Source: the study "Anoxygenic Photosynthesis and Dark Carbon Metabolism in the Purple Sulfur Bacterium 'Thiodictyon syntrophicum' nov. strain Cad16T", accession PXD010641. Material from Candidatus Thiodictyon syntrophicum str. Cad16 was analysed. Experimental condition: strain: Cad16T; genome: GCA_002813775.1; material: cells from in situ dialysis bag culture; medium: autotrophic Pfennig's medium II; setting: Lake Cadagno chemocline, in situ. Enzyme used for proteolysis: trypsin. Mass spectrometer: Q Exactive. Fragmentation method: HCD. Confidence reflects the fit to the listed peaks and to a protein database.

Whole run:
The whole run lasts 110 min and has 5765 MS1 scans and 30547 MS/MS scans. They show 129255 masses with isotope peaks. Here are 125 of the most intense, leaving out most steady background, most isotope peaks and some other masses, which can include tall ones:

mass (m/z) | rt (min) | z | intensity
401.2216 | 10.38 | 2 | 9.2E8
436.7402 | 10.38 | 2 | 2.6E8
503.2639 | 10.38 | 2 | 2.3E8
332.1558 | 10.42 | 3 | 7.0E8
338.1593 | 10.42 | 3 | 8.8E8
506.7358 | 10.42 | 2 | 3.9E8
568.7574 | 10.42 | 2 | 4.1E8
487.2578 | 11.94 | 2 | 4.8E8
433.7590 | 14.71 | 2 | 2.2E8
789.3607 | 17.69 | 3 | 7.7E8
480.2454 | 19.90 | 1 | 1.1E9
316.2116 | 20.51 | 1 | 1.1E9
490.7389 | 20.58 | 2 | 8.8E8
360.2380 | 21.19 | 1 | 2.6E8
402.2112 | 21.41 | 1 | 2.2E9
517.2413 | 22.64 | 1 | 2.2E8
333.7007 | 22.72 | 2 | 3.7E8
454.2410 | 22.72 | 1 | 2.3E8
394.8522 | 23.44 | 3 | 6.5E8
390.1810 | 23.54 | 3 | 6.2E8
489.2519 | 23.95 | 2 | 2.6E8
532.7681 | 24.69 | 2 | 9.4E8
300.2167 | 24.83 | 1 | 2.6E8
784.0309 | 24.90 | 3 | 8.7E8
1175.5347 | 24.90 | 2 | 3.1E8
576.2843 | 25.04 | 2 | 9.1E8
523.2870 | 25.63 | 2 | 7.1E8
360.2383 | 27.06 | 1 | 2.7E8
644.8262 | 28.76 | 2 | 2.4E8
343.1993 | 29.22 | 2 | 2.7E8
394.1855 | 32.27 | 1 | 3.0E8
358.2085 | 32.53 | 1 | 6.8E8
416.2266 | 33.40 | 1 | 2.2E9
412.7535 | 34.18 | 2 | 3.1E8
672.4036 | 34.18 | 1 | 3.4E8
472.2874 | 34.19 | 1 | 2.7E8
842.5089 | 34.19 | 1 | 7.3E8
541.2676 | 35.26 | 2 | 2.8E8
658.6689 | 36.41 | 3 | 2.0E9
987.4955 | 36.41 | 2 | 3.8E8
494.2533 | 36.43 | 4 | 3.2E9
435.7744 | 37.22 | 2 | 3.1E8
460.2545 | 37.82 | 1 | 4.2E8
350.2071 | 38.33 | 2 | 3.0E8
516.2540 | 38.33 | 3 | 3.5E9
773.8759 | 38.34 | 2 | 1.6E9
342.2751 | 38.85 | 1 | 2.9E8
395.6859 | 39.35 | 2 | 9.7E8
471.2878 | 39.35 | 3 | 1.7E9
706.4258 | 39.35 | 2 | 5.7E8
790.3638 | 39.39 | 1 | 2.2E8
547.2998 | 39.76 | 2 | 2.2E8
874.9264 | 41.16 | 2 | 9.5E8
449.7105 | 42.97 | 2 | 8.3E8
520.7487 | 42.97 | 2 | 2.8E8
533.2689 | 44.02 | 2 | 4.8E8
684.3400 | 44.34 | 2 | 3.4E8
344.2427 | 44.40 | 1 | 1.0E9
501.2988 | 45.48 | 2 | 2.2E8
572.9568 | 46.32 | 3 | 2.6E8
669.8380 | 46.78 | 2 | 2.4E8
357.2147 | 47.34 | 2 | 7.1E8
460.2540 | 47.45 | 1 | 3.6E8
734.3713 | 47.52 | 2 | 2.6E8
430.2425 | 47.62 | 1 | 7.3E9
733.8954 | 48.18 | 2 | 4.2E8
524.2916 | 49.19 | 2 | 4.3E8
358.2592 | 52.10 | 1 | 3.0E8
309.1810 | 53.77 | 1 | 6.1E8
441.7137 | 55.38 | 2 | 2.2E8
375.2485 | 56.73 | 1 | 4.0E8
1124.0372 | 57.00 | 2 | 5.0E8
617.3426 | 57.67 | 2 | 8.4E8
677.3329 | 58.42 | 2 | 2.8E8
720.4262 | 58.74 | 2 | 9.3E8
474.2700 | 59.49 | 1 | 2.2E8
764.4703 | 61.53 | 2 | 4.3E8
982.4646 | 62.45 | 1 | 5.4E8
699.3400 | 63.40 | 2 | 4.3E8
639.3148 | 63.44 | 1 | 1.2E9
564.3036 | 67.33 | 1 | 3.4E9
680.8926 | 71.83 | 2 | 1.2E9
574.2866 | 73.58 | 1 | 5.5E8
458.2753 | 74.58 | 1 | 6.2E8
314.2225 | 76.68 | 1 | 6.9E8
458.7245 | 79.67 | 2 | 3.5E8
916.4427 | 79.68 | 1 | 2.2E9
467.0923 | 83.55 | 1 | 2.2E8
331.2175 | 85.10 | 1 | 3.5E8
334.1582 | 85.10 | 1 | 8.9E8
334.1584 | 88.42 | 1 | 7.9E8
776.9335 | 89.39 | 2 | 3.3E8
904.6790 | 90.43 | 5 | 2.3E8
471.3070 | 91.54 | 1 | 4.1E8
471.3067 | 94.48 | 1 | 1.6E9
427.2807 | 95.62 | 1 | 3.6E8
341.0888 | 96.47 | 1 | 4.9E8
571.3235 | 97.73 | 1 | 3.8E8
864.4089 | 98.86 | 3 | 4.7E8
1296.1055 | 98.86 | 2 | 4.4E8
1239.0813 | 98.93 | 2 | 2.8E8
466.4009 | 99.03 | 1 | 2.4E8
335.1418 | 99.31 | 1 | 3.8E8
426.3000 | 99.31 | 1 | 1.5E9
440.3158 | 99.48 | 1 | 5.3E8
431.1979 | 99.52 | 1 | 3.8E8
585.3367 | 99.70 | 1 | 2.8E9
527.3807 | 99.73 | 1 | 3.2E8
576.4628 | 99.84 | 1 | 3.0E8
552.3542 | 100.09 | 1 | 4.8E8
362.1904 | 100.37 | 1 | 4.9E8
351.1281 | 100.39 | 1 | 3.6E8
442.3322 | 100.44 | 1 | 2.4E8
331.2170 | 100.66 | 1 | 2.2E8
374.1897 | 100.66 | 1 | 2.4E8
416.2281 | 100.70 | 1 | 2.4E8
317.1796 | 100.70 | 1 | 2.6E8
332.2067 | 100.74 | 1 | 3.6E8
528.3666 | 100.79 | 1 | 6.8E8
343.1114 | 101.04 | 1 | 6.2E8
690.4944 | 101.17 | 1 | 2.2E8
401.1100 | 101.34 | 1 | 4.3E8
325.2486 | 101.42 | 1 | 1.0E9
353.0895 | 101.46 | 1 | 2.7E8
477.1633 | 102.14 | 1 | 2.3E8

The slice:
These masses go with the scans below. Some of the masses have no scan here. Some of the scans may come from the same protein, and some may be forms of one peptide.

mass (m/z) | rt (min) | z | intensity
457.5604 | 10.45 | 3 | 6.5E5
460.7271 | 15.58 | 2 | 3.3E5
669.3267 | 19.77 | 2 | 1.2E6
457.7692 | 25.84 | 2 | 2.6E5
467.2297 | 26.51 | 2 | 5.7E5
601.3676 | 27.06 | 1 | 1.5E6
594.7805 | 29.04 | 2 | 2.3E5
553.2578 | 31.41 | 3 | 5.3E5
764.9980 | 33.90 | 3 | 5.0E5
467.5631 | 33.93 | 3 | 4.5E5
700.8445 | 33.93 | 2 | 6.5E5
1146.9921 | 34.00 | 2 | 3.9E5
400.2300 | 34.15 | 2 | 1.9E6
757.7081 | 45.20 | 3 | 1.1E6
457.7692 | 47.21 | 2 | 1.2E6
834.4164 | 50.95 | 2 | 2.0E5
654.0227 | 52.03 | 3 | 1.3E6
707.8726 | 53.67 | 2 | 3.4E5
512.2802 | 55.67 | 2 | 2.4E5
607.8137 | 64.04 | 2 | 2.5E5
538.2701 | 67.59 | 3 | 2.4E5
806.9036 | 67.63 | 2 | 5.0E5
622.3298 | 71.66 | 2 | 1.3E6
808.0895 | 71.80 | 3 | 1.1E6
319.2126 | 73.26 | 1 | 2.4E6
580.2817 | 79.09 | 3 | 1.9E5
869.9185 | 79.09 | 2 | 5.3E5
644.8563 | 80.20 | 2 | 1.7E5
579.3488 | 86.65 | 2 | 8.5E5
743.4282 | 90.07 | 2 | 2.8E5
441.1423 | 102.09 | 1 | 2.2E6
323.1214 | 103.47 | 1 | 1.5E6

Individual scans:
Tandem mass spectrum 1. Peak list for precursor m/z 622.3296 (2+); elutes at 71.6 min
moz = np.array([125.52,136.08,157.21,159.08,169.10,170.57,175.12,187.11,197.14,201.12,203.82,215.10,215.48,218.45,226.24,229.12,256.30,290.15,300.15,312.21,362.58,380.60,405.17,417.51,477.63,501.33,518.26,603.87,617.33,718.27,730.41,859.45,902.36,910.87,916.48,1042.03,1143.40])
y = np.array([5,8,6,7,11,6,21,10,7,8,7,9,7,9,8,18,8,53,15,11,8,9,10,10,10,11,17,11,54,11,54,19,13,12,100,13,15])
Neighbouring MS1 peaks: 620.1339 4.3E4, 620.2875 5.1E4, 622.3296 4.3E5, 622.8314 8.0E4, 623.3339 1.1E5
Sequence: VDIGEIVIDDR
Confidence: very strong
Close rivals: -
Fragment matches: 175.12: y1 +R | 290.15: y2 +D | 405.17: y3 +D | 518.26: y4 +I | 617.33: y5 +V | 730.41: y6 +I | 859.45: y7 +E | 916.48: y8 +G | 215.10: b2 +VD | 187.11: a2 | 201.12: internal-DI-CO | 229.12: internal-DI | 300.15: internal-IGE

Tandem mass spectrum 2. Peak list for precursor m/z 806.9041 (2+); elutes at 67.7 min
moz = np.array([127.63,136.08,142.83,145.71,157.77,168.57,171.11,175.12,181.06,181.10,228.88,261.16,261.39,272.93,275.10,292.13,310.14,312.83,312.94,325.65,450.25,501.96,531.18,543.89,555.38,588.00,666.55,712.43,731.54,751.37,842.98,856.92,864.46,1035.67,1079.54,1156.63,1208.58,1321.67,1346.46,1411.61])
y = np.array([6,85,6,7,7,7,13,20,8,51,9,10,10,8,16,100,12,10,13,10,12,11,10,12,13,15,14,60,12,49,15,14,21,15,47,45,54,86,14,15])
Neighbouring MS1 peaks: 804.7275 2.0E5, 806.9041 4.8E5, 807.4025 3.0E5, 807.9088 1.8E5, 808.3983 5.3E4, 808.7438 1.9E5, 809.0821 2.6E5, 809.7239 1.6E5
Sequence: YQIESQIETAFQR
Confidence: very strong
Close rivals: -
Fragment matches: 175.12: y1 +R | 450.25: y3 +FQ | 751.37: y6 +ETA | 864.46: y7 +I | 1079.54: y9 +SQ | 1208.58: y10 +E | 1321.67: y11 +I | 292.13: b2 +YQ | 275.10: b2-NH3 | 136.08: imm. Y

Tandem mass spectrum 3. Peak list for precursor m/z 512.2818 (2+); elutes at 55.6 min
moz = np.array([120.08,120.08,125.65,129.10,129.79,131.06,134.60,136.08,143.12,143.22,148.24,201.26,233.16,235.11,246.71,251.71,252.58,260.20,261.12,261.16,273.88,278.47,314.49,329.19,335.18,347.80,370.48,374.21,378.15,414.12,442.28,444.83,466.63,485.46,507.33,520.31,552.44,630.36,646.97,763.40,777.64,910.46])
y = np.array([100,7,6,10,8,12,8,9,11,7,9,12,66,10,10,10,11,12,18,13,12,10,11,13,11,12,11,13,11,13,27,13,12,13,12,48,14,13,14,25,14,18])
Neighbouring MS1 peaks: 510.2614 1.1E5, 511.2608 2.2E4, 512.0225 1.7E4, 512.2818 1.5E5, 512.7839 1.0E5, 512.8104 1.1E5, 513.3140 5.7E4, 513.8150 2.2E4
Sequence: LFDQPYLK
Confidence: weak
Close rivals: -
Fragment matches: 260.20: y2 +LK | 520.31: y4 +PY | 763.40: y6 +DQ | 910.46: y7 +F | 261.16: b2 +LF | 129.10: y1-H2O | 233.16: a2 | 261.12: internal-PY | 374.21: internal-PYL | 120.08: imm. F | 136.08: imm. Y

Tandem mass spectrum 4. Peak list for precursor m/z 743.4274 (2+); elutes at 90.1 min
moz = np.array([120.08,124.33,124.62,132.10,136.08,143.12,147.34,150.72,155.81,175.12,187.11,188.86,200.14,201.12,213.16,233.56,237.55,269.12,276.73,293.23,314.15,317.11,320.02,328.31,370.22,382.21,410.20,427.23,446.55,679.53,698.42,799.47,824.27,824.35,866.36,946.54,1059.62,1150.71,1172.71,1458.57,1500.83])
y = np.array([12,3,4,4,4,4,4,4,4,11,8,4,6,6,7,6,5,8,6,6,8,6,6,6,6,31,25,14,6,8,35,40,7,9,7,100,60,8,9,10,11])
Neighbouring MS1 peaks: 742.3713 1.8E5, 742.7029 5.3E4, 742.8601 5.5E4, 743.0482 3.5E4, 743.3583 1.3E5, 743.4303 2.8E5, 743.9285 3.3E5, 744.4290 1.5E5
Sequence: AGANLLFTPVDLVR
Confidence: strong
Close rivals: -
Fragment matches: 175.12: y1 +R | 698.42: y6 | 799.47: y7 +T | 946.54: y8 +F | 1059.62: y9 +L | 1172.71: y10 +L | 314.15: b4 | 427.23: b5 +L | 410.20: b5-NH3 | 213.16: internal-LV | 120.08: imm. F

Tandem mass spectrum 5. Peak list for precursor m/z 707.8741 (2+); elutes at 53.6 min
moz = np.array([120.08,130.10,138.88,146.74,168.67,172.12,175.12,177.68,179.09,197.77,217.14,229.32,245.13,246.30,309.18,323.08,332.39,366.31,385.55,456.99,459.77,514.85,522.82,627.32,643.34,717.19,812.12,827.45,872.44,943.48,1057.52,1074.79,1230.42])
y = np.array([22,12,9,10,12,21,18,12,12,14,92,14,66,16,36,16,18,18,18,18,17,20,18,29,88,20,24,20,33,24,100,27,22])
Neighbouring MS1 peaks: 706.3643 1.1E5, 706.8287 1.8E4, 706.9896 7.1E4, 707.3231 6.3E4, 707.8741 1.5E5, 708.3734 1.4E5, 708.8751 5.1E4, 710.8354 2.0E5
Sequence: MLINATQPEELR
Confidence: very strong
Close rivals: -
Fragment matches: 175.12: y1 +R | 643.34: y5 | 872.44: y7 +TQ | 943.48: y8 +A | 1057.52: y9 +N | 245.13: b2 +ML | 627.32: b6-NH3 | 217.14: a2

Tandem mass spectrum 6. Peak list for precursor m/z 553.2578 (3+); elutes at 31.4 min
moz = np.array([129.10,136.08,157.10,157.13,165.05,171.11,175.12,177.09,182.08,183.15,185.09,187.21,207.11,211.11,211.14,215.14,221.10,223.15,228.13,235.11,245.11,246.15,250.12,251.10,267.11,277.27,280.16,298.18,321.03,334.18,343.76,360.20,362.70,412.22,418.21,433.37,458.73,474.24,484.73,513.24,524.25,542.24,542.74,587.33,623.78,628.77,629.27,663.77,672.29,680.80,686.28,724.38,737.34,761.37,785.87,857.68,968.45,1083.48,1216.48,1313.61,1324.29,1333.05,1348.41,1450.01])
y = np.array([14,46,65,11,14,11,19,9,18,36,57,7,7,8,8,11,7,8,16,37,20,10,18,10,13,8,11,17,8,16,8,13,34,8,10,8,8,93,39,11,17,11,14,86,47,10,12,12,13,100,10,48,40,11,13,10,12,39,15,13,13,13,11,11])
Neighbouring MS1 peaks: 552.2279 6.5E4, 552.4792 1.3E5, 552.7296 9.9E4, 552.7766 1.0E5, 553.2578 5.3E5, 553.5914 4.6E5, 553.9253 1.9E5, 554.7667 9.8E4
Sequence: SPLNYDDEHLNNAR
Confidence: very strong
Close rivals: -
Fragment matches: 175.12: y1 +R | 246.15: y2 +A | 360.20: y3 +N | 474.24: y4 +N | 587.33: y5 +L | 724.38: y6 +H | 362.70: y6 2+ | 968.45: y8 +DE | 484.73: y8 2+ | 1083.48: y9 +D | 542.24: y9 2+ | 623.78: y10 2+ +Y | 680.80: y11 2+ +N | 737.34: y12 2+ +L | 785.87: y13 2+ +P | 524.25: y13 3+ | 185.09: b2 +SP | 298.18: b3 +L | 412.22: b4 +N | 418.21: y7-H2O 2+ | 280.16: b3-H2O | 157.10: a2 | 183.15: internal-PL-CO | 211.14: internal-PL | 228.13: internal-LN | 267.11: internal-EH | 136.08: imm. Y | 542.74: y9 2+ isotope

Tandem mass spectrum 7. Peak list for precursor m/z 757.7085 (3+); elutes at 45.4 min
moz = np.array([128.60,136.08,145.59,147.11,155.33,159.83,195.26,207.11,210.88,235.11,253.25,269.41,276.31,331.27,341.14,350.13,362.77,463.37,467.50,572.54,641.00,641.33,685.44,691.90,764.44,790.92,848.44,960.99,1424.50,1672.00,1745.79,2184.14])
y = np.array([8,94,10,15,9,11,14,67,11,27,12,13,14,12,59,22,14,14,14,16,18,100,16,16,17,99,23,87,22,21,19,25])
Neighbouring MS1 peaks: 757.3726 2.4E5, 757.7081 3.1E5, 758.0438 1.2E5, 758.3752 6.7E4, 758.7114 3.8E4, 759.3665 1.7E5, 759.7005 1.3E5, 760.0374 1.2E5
Sequence: YADPQDPQTQDRPAAENLLK with an M+1 precursor
Confidence: strong
Close rivals: -
Fragment matches: 147.11: y1 +K | 790.92: y14 2+ | 848.44: y15 2+ +D | 960.99: y17 2+ +PQ | 641.00: y17 3+ | 235.11: b2 +YA | 350.13: b3 +D | 207.11: a2 | 341.14: internal-DPQ | 136.08: imm. Y | 641.33: y17 3+ isotope

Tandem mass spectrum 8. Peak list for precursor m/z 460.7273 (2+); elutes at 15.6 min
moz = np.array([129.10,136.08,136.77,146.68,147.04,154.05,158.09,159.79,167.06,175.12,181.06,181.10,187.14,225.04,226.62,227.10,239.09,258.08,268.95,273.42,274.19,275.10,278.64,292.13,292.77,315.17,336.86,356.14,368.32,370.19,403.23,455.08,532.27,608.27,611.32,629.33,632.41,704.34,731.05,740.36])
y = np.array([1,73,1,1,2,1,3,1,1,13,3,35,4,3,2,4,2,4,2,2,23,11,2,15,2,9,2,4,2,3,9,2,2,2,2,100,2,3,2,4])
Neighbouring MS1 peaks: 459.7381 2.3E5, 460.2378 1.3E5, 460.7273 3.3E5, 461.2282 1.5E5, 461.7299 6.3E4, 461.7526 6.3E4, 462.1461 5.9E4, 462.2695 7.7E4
Sequence: YQPEEVR
Confidence: very strong
Close rivals: -
Fragment matches: 175.12: y1 +R | 274.19: y2 +V | 403.23: y3 +E | 532.27: y4 +E | 629.33: y5 +P | 315.17: y5 2+ | 292.13: b2 +YQ | 158.09: y1-NH3 | 611.32: y5-H2O | 740.36: y6-NH3 | 370.19: y6-H2O 2+ | 275.10: b2-NH3 | 227.10: internal-PE | 356.14: internal-PEE | 136.08: imm. Y

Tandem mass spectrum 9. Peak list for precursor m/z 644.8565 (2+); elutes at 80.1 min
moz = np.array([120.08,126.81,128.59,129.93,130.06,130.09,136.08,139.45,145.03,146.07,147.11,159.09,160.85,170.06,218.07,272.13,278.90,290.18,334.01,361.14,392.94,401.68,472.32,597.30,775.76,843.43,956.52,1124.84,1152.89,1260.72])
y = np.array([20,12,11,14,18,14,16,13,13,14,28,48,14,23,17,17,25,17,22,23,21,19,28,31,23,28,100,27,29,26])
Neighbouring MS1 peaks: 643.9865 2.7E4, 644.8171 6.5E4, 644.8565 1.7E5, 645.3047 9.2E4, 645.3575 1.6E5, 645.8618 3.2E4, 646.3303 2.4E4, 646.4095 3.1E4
Sequence: RDPLDFVLWK
Confidence: strong
Close rivals: -
Fragment matches: 147.11: y1 +K | 272.13: b2 +RD | 597.30: b5 +PLD | 843.43: b7 +FV | 956.52: b8 +L | 130.09: y1-NH3 | 120.08: imm. F | 159.09: imm. W

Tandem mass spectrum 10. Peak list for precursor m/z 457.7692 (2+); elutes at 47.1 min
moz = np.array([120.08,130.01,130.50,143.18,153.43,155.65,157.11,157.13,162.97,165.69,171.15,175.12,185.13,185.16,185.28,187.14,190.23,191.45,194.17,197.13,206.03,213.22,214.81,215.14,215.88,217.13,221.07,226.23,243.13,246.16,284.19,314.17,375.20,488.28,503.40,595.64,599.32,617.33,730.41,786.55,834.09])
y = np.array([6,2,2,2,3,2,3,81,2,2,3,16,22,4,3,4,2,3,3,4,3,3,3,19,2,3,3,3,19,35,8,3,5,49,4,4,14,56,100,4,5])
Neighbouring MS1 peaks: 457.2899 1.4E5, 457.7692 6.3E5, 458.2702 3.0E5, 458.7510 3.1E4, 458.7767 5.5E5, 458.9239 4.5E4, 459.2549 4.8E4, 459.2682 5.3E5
Sequence: AILELEAR
Confidence: very strong
Close rivals: -
Fragment matches: 175.12: y1 +R | 246.16: y2 +A | 375.20: y3 +E | 488.28: y4 +L | 617.33: y5 +E | 730.41: y6 +L | 185.13: b2 +AI | 157.11: y1-H2O | 599.32: y5-H2O | 157.13: a2 | 215.14: internal-LE-CO | 243.13: internal-LE | 314.17: internal-LEA

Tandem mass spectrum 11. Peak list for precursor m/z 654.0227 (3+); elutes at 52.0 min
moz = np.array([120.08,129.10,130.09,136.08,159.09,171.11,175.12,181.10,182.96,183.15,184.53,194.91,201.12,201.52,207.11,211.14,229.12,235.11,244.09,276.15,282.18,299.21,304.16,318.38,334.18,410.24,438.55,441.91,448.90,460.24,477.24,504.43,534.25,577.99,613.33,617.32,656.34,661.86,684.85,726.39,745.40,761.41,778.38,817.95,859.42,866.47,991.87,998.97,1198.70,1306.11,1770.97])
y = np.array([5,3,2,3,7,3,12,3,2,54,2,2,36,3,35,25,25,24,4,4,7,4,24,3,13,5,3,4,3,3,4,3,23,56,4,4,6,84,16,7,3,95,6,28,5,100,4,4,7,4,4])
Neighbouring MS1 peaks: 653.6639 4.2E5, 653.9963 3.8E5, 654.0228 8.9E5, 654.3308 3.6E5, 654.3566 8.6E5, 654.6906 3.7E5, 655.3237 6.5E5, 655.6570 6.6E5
Sequence: VEPIAQPPIRPIDTEER
Confidence: very strong
Close rivals: -
Fragment matches: 175.12: y1 +R | 304.16: y2 +E | 534.25: y4 +TE | 859.42: y7 +PID | 613.33: y10 2+ +PIR | 661.86: y11 2+ +P | 761.41: y13 2+ +AQ | 817.95: y14 2+ +I | 866.47: y15 2+ +P | 577.99: y15 3+ | 229.12: b2 +VE | 1198.70: b11 | 201.12: a2 | 183.15: internal-PI-CO | 211.14: internal-PI | 282.18: internal-PIA | 410.24: internal-PIAQ

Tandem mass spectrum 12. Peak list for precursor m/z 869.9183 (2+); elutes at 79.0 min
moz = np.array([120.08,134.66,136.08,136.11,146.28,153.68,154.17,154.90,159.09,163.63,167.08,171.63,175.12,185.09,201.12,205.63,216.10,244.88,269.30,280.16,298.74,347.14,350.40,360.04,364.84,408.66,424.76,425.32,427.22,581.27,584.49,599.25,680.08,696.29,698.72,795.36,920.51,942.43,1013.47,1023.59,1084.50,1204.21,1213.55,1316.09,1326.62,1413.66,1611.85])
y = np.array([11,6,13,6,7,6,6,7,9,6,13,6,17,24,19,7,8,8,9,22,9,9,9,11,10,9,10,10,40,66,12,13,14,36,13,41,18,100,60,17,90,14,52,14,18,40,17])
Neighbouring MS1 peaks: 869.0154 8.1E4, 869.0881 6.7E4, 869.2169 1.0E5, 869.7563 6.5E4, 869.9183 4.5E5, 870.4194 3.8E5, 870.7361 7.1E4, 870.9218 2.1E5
Sequence: VEPSLEAAFVDYGADR
Confidence: very strong
Close rivals: -
Fragment matches: 175.12: y1 +R | 581.27: y5 | 696.29: y6 +D | 795.36: y7 +V | 942.43: y8 +F | 1013.47: y9 +A | 1084.50: y10 +A | 1213.55: y11 +E | 1326.62: y12 +L | 1413.66: y13 +S | 201.12: a2 | 167.08: internal-PS-H2O | 185.09: internal-PS | 427.22: internal-EPSL | 120.08: imm. F | 136.08: imm. Y

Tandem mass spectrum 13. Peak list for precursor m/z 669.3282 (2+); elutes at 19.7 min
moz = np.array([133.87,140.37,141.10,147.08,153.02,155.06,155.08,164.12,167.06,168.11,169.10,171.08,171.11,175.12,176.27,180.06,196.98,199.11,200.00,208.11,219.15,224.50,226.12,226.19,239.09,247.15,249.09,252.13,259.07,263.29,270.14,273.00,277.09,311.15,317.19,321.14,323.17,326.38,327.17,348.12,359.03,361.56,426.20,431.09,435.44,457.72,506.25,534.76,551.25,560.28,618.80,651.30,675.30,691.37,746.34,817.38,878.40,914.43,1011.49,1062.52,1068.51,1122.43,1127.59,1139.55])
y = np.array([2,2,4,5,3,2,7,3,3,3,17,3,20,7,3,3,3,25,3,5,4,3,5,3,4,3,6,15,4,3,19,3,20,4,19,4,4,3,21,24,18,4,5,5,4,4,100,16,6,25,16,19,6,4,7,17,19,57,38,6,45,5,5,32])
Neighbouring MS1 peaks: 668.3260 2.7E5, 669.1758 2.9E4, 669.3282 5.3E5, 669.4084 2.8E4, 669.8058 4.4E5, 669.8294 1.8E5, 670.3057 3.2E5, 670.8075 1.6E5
Sequence: TPAGPPAADQDAAR
Confidence: very strong
Close rivals: -
Fragment matches: 175.12: y1 +R | 317.19: y3 +AA | 560.28: y5 +QD | 675.30: y6 +D | 746.34: y7 +A | 817.38: y8 +A | 914.43: y9 +P | 457.72: y9 2+ | 1011.49: y10 +P | 506.25: y10 2+ | 1068.51: y11 +G | 534.76: y11 2+ | 1139.55: y12 +A | 618.80: y13 2+ +P | 199.11: b2 +TP | 270.14: b3 +A | 327.17: b4 +G | 252.13: b3-H2O | 171.11: a2 | 141.10: internal-PA-CO | 155.08: internal-GP | 169.10: internal-PA | 226.12: internal-PAG | 323.17: internal-PAGP
Further peaks fit a co-eluting peptide: M[Oxidation]EALNNVM[Oxidation]QEK/2 at m/z 669.80, with 277.09: b2 | 348.12: b3 | 551.25: y4 | 878.40: y7 | 1062.52: y9

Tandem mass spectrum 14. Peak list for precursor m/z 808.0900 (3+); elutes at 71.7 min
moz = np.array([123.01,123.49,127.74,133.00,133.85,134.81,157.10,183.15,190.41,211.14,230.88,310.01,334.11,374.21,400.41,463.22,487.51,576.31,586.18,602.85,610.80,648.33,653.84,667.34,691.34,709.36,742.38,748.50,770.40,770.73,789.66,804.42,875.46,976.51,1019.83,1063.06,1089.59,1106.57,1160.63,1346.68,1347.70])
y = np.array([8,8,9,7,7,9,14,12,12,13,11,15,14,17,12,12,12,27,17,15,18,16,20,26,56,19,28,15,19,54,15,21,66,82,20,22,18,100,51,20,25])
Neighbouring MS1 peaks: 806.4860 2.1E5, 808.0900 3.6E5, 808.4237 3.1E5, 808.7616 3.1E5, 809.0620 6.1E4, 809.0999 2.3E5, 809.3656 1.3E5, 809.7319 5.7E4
Sequence: LPSGGSIVIDHGEALTAIDINSSR
Confidence: very strong
Close rivals: -
Fragment matches: 463.22: y4 | 576.31: y5 +I | 691.34: y6 +D | 804.42: y7 +I | 875.46: y8 +A | 976.51: y9 +T | 1089.59: y10 +L | 1160.63: y11 +A | 1346.68: y13 +GE | 742.38: y14 2+ +H | 1063.06: y21 2+ | 1106.57: y22 2+ +S | 770.40: y23 3+ +P | 211.14: b2 +LP | 667.34: b14 2+ | 183.15: a2

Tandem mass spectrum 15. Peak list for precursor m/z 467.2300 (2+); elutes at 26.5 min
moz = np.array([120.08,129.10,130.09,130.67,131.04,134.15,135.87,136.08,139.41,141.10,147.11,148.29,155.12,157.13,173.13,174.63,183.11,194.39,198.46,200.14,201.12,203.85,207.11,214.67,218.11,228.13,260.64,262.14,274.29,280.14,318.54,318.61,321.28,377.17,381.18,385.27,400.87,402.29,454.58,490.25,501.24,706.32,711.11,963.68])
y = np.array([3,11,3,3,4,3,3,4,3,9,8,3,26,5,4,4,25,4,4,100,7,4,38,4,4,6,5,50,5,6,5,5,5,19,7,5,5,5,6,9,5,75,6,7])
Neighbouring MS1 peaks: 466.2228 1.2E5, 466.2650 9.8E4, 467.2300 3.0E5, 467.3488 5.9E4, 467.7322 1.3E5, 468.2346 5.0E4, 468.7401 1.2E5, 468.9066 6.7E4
Sequence: NITDIDDK
Confidence: very strong
Close rivals: -
Fragment matches: 147.11: y1 +K | 262.14: y2 +D | 377.17: y3 +D | 490.25: y4 +I | 706.32: y6 +TD | 228.13: b2 +NI | 129.10: y1-H2O | 130.09: y1-NH3 | 200.14: a2

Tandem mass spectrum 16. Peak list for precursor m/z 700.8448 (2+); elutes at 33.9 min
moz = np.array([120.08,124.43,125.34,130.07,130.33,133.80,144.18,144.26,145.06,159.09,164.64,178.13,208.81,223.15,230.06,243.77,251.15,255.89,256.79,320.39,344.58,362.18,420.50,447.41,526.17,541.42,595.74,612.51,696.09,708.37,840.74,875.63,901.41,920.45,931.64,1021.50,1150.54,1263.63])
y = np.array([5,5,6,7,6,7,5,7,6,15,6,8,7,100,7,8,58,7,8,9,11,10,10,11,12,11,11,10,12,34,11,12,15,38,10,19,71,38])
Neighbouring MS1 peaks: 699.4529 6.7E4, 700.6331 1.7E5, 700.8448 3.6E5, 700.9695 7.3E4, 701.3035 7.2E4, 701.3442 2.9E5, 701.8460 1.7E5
Sequence: HIETPDYQIER
Confidence: very strong
Close rivals: -
Fragment matches: 708.37: y5 | 920.45: y7 +PD | 1021.50: y8 +T | 1150.54: y9 +E | 1263.63: y10 +I | 251.15: b2 +HI | 362.18: b3-H2O | 223.15: a2

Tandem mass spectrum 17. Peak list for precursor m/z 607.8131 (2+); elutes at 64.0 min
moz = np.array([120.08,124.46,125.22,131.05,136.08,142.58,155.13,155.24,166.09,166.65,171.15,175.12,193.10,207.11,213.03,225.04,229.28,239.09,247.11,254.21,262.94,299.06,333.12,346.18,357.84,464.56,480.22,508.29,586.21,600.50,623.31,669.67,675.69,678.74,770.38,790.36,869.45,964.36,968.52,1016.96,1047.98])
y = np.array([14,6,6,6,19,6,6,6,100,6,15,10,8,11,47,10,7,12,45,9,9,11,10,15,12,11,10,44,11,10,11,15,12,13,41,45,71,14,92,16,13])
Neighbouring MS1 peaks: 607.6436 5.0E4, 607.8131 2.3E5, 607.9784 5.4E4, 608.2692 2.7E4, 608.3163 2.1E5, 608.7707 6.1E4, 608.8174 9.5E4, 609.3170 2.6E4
Sequence: VM[Oxidation]VVFDVAYR
Confidence: strong
Close rivals: -
Fragment matches: 175.12: y1 +R | 508.29: y4 +VAY | 623.31: y5 +D | 770.38: y6 +F | 869.45: y7 +V | 968.52: y8 +V | 247.11: b2 +VM[Oxidation] | 346.18: b3 +V | 120.08: imm. F | 136.08: imm. Y

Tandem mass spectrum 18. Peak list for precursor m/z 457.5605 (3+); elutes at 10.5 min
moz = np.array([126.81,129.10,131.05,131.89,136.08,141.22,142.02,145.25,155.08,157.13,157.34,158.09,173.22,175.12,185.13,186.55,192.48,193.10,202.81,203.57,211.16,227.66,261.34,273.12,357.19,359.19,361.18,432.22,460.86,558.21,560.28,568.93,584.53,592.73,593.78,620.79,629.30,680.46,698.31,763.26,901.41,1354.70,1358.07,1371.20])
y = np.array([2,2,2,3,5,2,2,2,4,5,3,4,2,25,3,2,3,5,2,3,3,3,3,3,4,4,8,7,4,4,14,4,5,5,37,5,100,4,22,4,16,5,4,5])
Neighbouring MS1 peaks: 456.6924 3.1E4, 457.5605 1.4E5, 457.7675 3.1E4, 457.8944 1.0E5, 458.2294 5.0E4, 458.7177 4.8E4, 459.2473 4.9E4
Sequence: IAERPEDQAADR
Confidence: very strong
Close rivals: -
Fragment matches: 175.12: y1 +R | 361.18: y3 +AD | 432.22: y4 +A | 560.28: y5 +Q | 901.41: y8 +PED | 593.78: y10 2+ +ER | 629.30: y11 2+ +A | 185.13: b2 +IA | 158.09: y1-NH3 | 273.12: y2-NH3 | 620.79: y11-NH3 2+ | 157.13: a2 | 357.19: internal-AER

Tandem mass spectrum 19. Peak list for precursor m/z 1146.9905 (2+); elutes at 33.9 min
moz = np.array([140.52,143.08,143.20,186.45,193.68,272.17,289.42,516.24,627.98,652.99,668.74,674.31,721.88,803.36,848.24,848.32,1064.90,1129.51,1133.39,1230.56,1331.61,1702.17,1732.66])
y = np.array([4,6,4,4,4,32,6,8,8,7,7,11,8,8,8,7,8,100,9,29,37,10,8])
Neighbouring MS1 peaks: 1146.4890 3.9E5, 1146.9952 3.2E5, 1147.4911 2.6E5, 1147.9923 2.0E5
Sequence: AAATDDATDETTPASAESADEPR with an M+1 precursor
Confidence: strong
Close rivals: -
Fragment matches: 272.17: y2 +PR | 516.24: y4 +DE | 674.31: y6 +SA | 803.36: y7 +E | 1129.51: y11 | 1230.56: y12 +T | 1331.61: y13 +T | 143.08: b2 +AA

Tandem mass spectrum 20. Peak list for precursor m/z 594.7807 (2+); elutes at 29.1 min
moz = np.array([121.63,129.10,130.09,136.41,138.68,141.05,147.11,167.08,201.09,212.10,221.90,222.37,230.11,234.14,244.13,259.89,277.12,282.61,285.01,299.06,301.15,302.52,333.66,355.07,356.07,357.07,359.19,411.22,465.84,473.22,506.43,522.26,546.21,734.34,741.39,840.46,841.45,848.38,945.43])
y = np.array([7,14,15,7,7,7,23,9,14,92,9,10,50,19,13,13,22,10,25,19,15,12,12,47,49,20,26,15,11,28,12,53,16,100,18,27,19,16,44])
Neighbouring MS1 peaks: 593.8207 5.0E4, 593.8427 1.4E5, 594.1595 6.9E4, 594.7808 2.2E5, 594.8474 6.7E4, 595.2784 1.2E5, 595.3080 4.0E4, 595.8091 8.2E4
Sequence: SGVPNPDYPDK
Confidence: very strong
Close rivals: -
Fragment matches: 147.11: y1 +K | 359.19: y3 +PD | 522.26: y4 +Y | 734.34: y6 +PD | 848.38: y7 +N | 945.43: y8 +P | 473.22: y8 2+ | 244.13: b3 +SGV | 129.10: y1-H2O | 130.09: y1-NH3

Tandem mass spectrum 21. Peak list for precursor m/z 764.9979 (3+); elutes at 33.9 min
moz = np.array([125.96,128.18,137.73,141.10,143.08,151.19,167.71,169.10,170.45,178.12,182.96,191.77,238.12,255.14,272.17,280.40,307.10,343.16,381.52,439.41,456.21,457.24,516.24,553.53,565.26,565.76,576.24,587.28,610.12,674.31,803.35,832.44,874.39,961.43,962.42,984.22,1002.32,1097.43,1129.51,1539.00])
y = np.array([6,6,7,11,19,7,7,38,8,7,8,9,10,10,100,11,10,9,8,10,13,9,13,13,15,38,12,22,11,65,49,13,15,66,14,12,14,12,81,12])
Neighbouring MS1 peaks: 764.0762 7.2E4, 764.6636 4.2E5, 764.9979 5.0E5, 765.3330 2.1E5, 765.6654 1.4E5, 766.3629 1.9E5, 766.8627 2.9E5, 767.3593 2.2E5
Sequence: AAATDDATDETTPASAESADEPR with an M+1 precursor
Confidence: strong
Close rivals: -
Fragment matches: 272.17: y2 +PR | 516.24: y4 +DE | 587.28: y5 +A | 674.31: y6 +S | 803.35: y7 +E | 874.39: y8 +A | 961.43: y9 +S | 1129.51: y11 +PA | 565.26: y11 2+ | 143.08: b2 +AA | 255.14: y2-NH3 | 141.10: internal-PA-CO | 169.10: internal-PA | 456.21: internal-PASAE | 565.76: y11 2+ isotope

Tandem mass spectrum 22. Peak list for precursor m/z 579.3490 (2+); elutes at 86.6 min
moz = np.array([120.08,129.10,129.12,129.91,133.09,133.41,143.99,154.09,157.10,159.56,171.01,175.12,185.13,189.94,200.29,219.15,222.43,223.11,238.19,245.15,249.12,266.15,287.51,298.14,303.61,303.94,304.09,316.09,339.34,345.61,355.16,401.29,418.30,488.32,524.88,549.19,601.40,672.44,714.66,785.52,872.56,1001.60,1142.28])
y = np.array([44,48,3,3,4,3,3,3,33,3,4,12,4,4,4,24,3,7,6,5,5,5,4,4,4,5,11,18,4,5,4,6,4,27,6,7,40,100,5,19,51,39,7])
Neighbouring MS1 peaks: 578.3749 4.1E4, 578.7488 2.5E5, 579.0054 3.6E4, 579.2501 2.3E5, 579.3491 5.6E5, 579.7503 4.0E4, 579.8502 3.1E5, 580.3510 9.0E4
Sequence: GVESLALSILR
Confidence: very strong
Close rivals: -
Fragment matches: 175.12: y1 +R | 401.29: y3 +IL | 488.32: y4 +S | 601.40: y5 +L | 672.44: y6 +A | 785.52: y7 +L | 872.56: y8 +S | 1001.60: y9 +E | 157.10: b2 +GV | 355.16: b4-H2O | 129.10: a2 | 185.13: internal-LA

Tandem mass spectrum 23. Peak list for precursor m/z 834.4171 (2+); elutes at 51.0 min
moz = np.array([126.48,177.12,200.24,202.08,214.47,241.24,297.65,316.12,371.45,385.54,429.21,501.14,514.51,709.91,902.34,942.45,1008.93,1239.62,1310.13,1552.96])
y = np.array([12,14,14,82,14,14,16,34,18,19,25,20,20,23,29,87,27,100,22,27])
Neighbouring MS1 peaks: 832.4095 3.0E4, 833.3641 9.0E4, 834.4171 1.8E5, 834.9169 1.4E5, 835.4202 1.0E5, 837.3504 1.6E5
Sequence: SNNLPSLPDENSPGVK
Confidence: strong
Close rivals: -
Fragment matches: 942.45: y9 | 1239.62: y12 +PSL | 202.08: b2 +SN | 316.12: b3 +N | 429.21: b4 +L

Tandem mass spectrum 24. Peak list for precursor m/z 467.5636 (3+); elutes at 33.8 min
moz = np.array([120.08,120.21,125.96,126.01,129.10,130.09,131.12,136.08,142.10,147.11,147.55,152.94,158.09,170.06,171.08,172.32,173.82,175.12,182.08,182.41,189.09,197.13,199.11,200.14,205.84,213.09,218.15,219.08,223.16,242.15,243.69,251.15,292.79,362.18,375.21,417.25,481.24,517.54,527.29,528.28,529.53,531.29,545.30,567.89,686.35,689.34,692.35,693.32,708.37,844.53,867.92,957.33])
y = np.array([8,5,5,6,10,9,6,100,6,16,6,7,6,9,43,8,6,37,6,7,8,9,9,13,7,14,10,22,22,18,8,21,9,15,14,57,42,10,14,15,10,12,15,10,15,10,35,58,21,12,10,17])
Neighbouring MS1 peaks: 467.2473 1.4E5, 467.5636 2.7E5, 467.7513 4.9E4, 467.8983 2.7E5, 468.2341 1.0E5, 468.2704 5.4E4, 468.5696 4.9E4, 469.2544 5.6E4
Sequence: HIETPDYQIER
Confidence: very strong
Close rivals: -
Fragment matches: 175.12: y1 +R | 417.25: y3 +IE | 545.30: y4 +Q | 708.37: y5 +Y | 251.15: b2 +HI | 481.24: b4 +ET | 693.32: b6 +PD | 158.09: y1-NH3 | 527.29: y4-H2O | 528.28: y4-NH3 | 362.18: b3-H2O | 223.16: a2 | 199.11: internal-TP | 213.09: internal-PD | 242.15: internal-QI | 136.08: imm. Y

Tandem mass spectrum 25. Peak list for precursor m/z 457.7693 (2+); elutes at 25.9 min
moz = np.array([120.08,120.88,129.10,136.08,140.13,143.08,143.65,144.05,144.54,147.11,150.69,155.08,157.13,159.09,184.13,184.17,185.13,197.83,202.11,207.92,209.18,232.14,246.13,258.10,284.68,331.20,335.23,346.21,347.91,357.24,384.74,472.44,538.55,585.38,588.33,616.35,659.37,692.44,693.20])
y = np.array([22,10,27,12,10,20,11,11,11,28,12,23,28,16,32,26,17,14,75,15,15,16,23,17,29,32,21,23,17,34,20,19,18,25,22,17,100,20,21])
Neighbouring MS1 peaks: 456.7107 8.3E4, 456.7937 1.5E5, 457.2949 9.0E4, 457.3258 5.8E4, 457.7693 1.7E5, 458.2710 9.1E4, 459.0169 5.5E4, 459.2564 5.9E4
Sequence: AAIAEIQAK
Confidence: strong
Close rivals: -
Fragment matches: 147.11: y1 +K | 346.21: y3 +QA | 588.33: y5 +EI | 659.37: y6 +A | 143.08: b2 +AA | 129.10: y1-H2O

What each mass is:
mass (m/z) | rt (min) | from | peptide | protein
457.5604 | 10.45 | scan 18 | IAERPEDQAADR | rne
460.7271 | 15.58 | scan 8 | YQPEEVR | cysS
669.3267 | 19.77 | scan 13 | TPAGPPAADQDAAR | rne
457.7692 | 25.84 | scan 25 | AAIAEIQAK | Multidrug efflux protein (A0A2K8U7T0)
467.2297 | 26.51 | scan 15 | NITDIDDK | cysS
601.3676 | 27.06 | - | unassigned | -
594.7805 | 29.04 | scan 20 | SGVPNPDYPDK | MBL fold metallo-hydrolase (A0A2K8UHY6)
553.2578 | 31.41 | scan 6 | SPLNYDDEHLNNAR | cysS
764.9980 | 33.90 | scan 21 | AAATDDATDETTPASAESADEPR with an M+1 precursor | rne
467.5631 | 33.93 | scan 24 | HIETPDYQIER | rne
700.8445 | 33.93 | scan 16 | HIETPDYQIER | rne
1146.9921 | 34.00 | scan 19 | AAATDDATDETTPASAESADEPR with an M+1 precursor | rne
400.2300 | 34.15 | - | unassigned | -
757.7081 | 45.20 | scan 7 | YADPQDPQTQDRPAAENLLK with an M+1 precursor | rne
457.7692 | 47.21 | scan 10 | AILELEAR | rne
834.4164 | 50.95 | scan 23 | SNNLPSLPDENSPGVK | MBL fold metallo-hydrolase (A0A2K8UHY6)
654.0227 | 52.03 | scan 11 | VEPIAQPPIRPIDTEER | rne
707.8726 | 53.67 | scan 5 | MLINATQPEELR | rne
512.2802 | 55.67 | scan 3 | LFDQPYLK (uncertain) | Uncharacterized protein (A0A2K8U390), if the peptide is right
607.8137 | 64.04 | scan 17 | VM[Oxidation]VVFDVAYR | cysS
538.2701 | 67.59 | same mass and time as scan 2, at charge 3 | YQIESQIETAFQR | rne
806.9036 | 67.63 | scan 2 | YQIESQIETAFQR | rne
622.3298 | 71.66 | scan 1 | VDIGEIVIDDR | rne
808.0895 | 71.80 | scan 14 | LPSGGSIVIDHGEALTAIDINSSR | rne
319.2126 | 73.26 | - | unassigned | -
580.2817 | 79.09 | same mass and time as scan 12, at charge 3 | VEPSLEAAFVDYGADR | rne
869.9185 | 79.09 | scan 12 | VEPSLEAAFVDYGADR | rne
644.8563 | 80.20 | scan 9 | RDPLDFVLWK | cysS
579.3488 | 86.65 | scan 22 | GVESLALSILR | rne
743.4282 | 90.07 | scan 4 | AGANLLFTPVDLVR | Uncharacterized protein (A0A2K8U390)
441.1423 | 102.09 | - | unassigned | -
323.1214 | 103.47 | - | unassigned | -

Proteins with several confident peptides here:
- Scans 1, 2, 5, 7, 10, 11, 12, 13, 14, 16, 18, 19, 21, 22 and 24: 13 peptides of Ribonuclease E (rne, A0A2K8UCW3, Candidatus Thiodictyon). These scans cover residues 1-12, 46-61, 222-232, 266-278, 282-305, 412-422, 455-462, 474-484, 564-583, 594-610, 711-722, 824-837 and 1054-1076 of its 1297 residues.
- Scans 6, 8, 9, 15 and 17: 5 peptides of Cysteine--tRNA ligase (cysS, A0A2K8U3S2, Candidatus Thiodictyon). These scans cover residues 43-52, 66-73, 176-185, 284-290 and 300-313 of its 481 residues.
- Scans 20 and 23: 2 peptides of MBL fold metallo-hydrolase (THSYN_12105, A0A2K8UHY6, Candidatus Thiodictyon). These scans cover residues 83-93 and 257-272 of its 432 residues.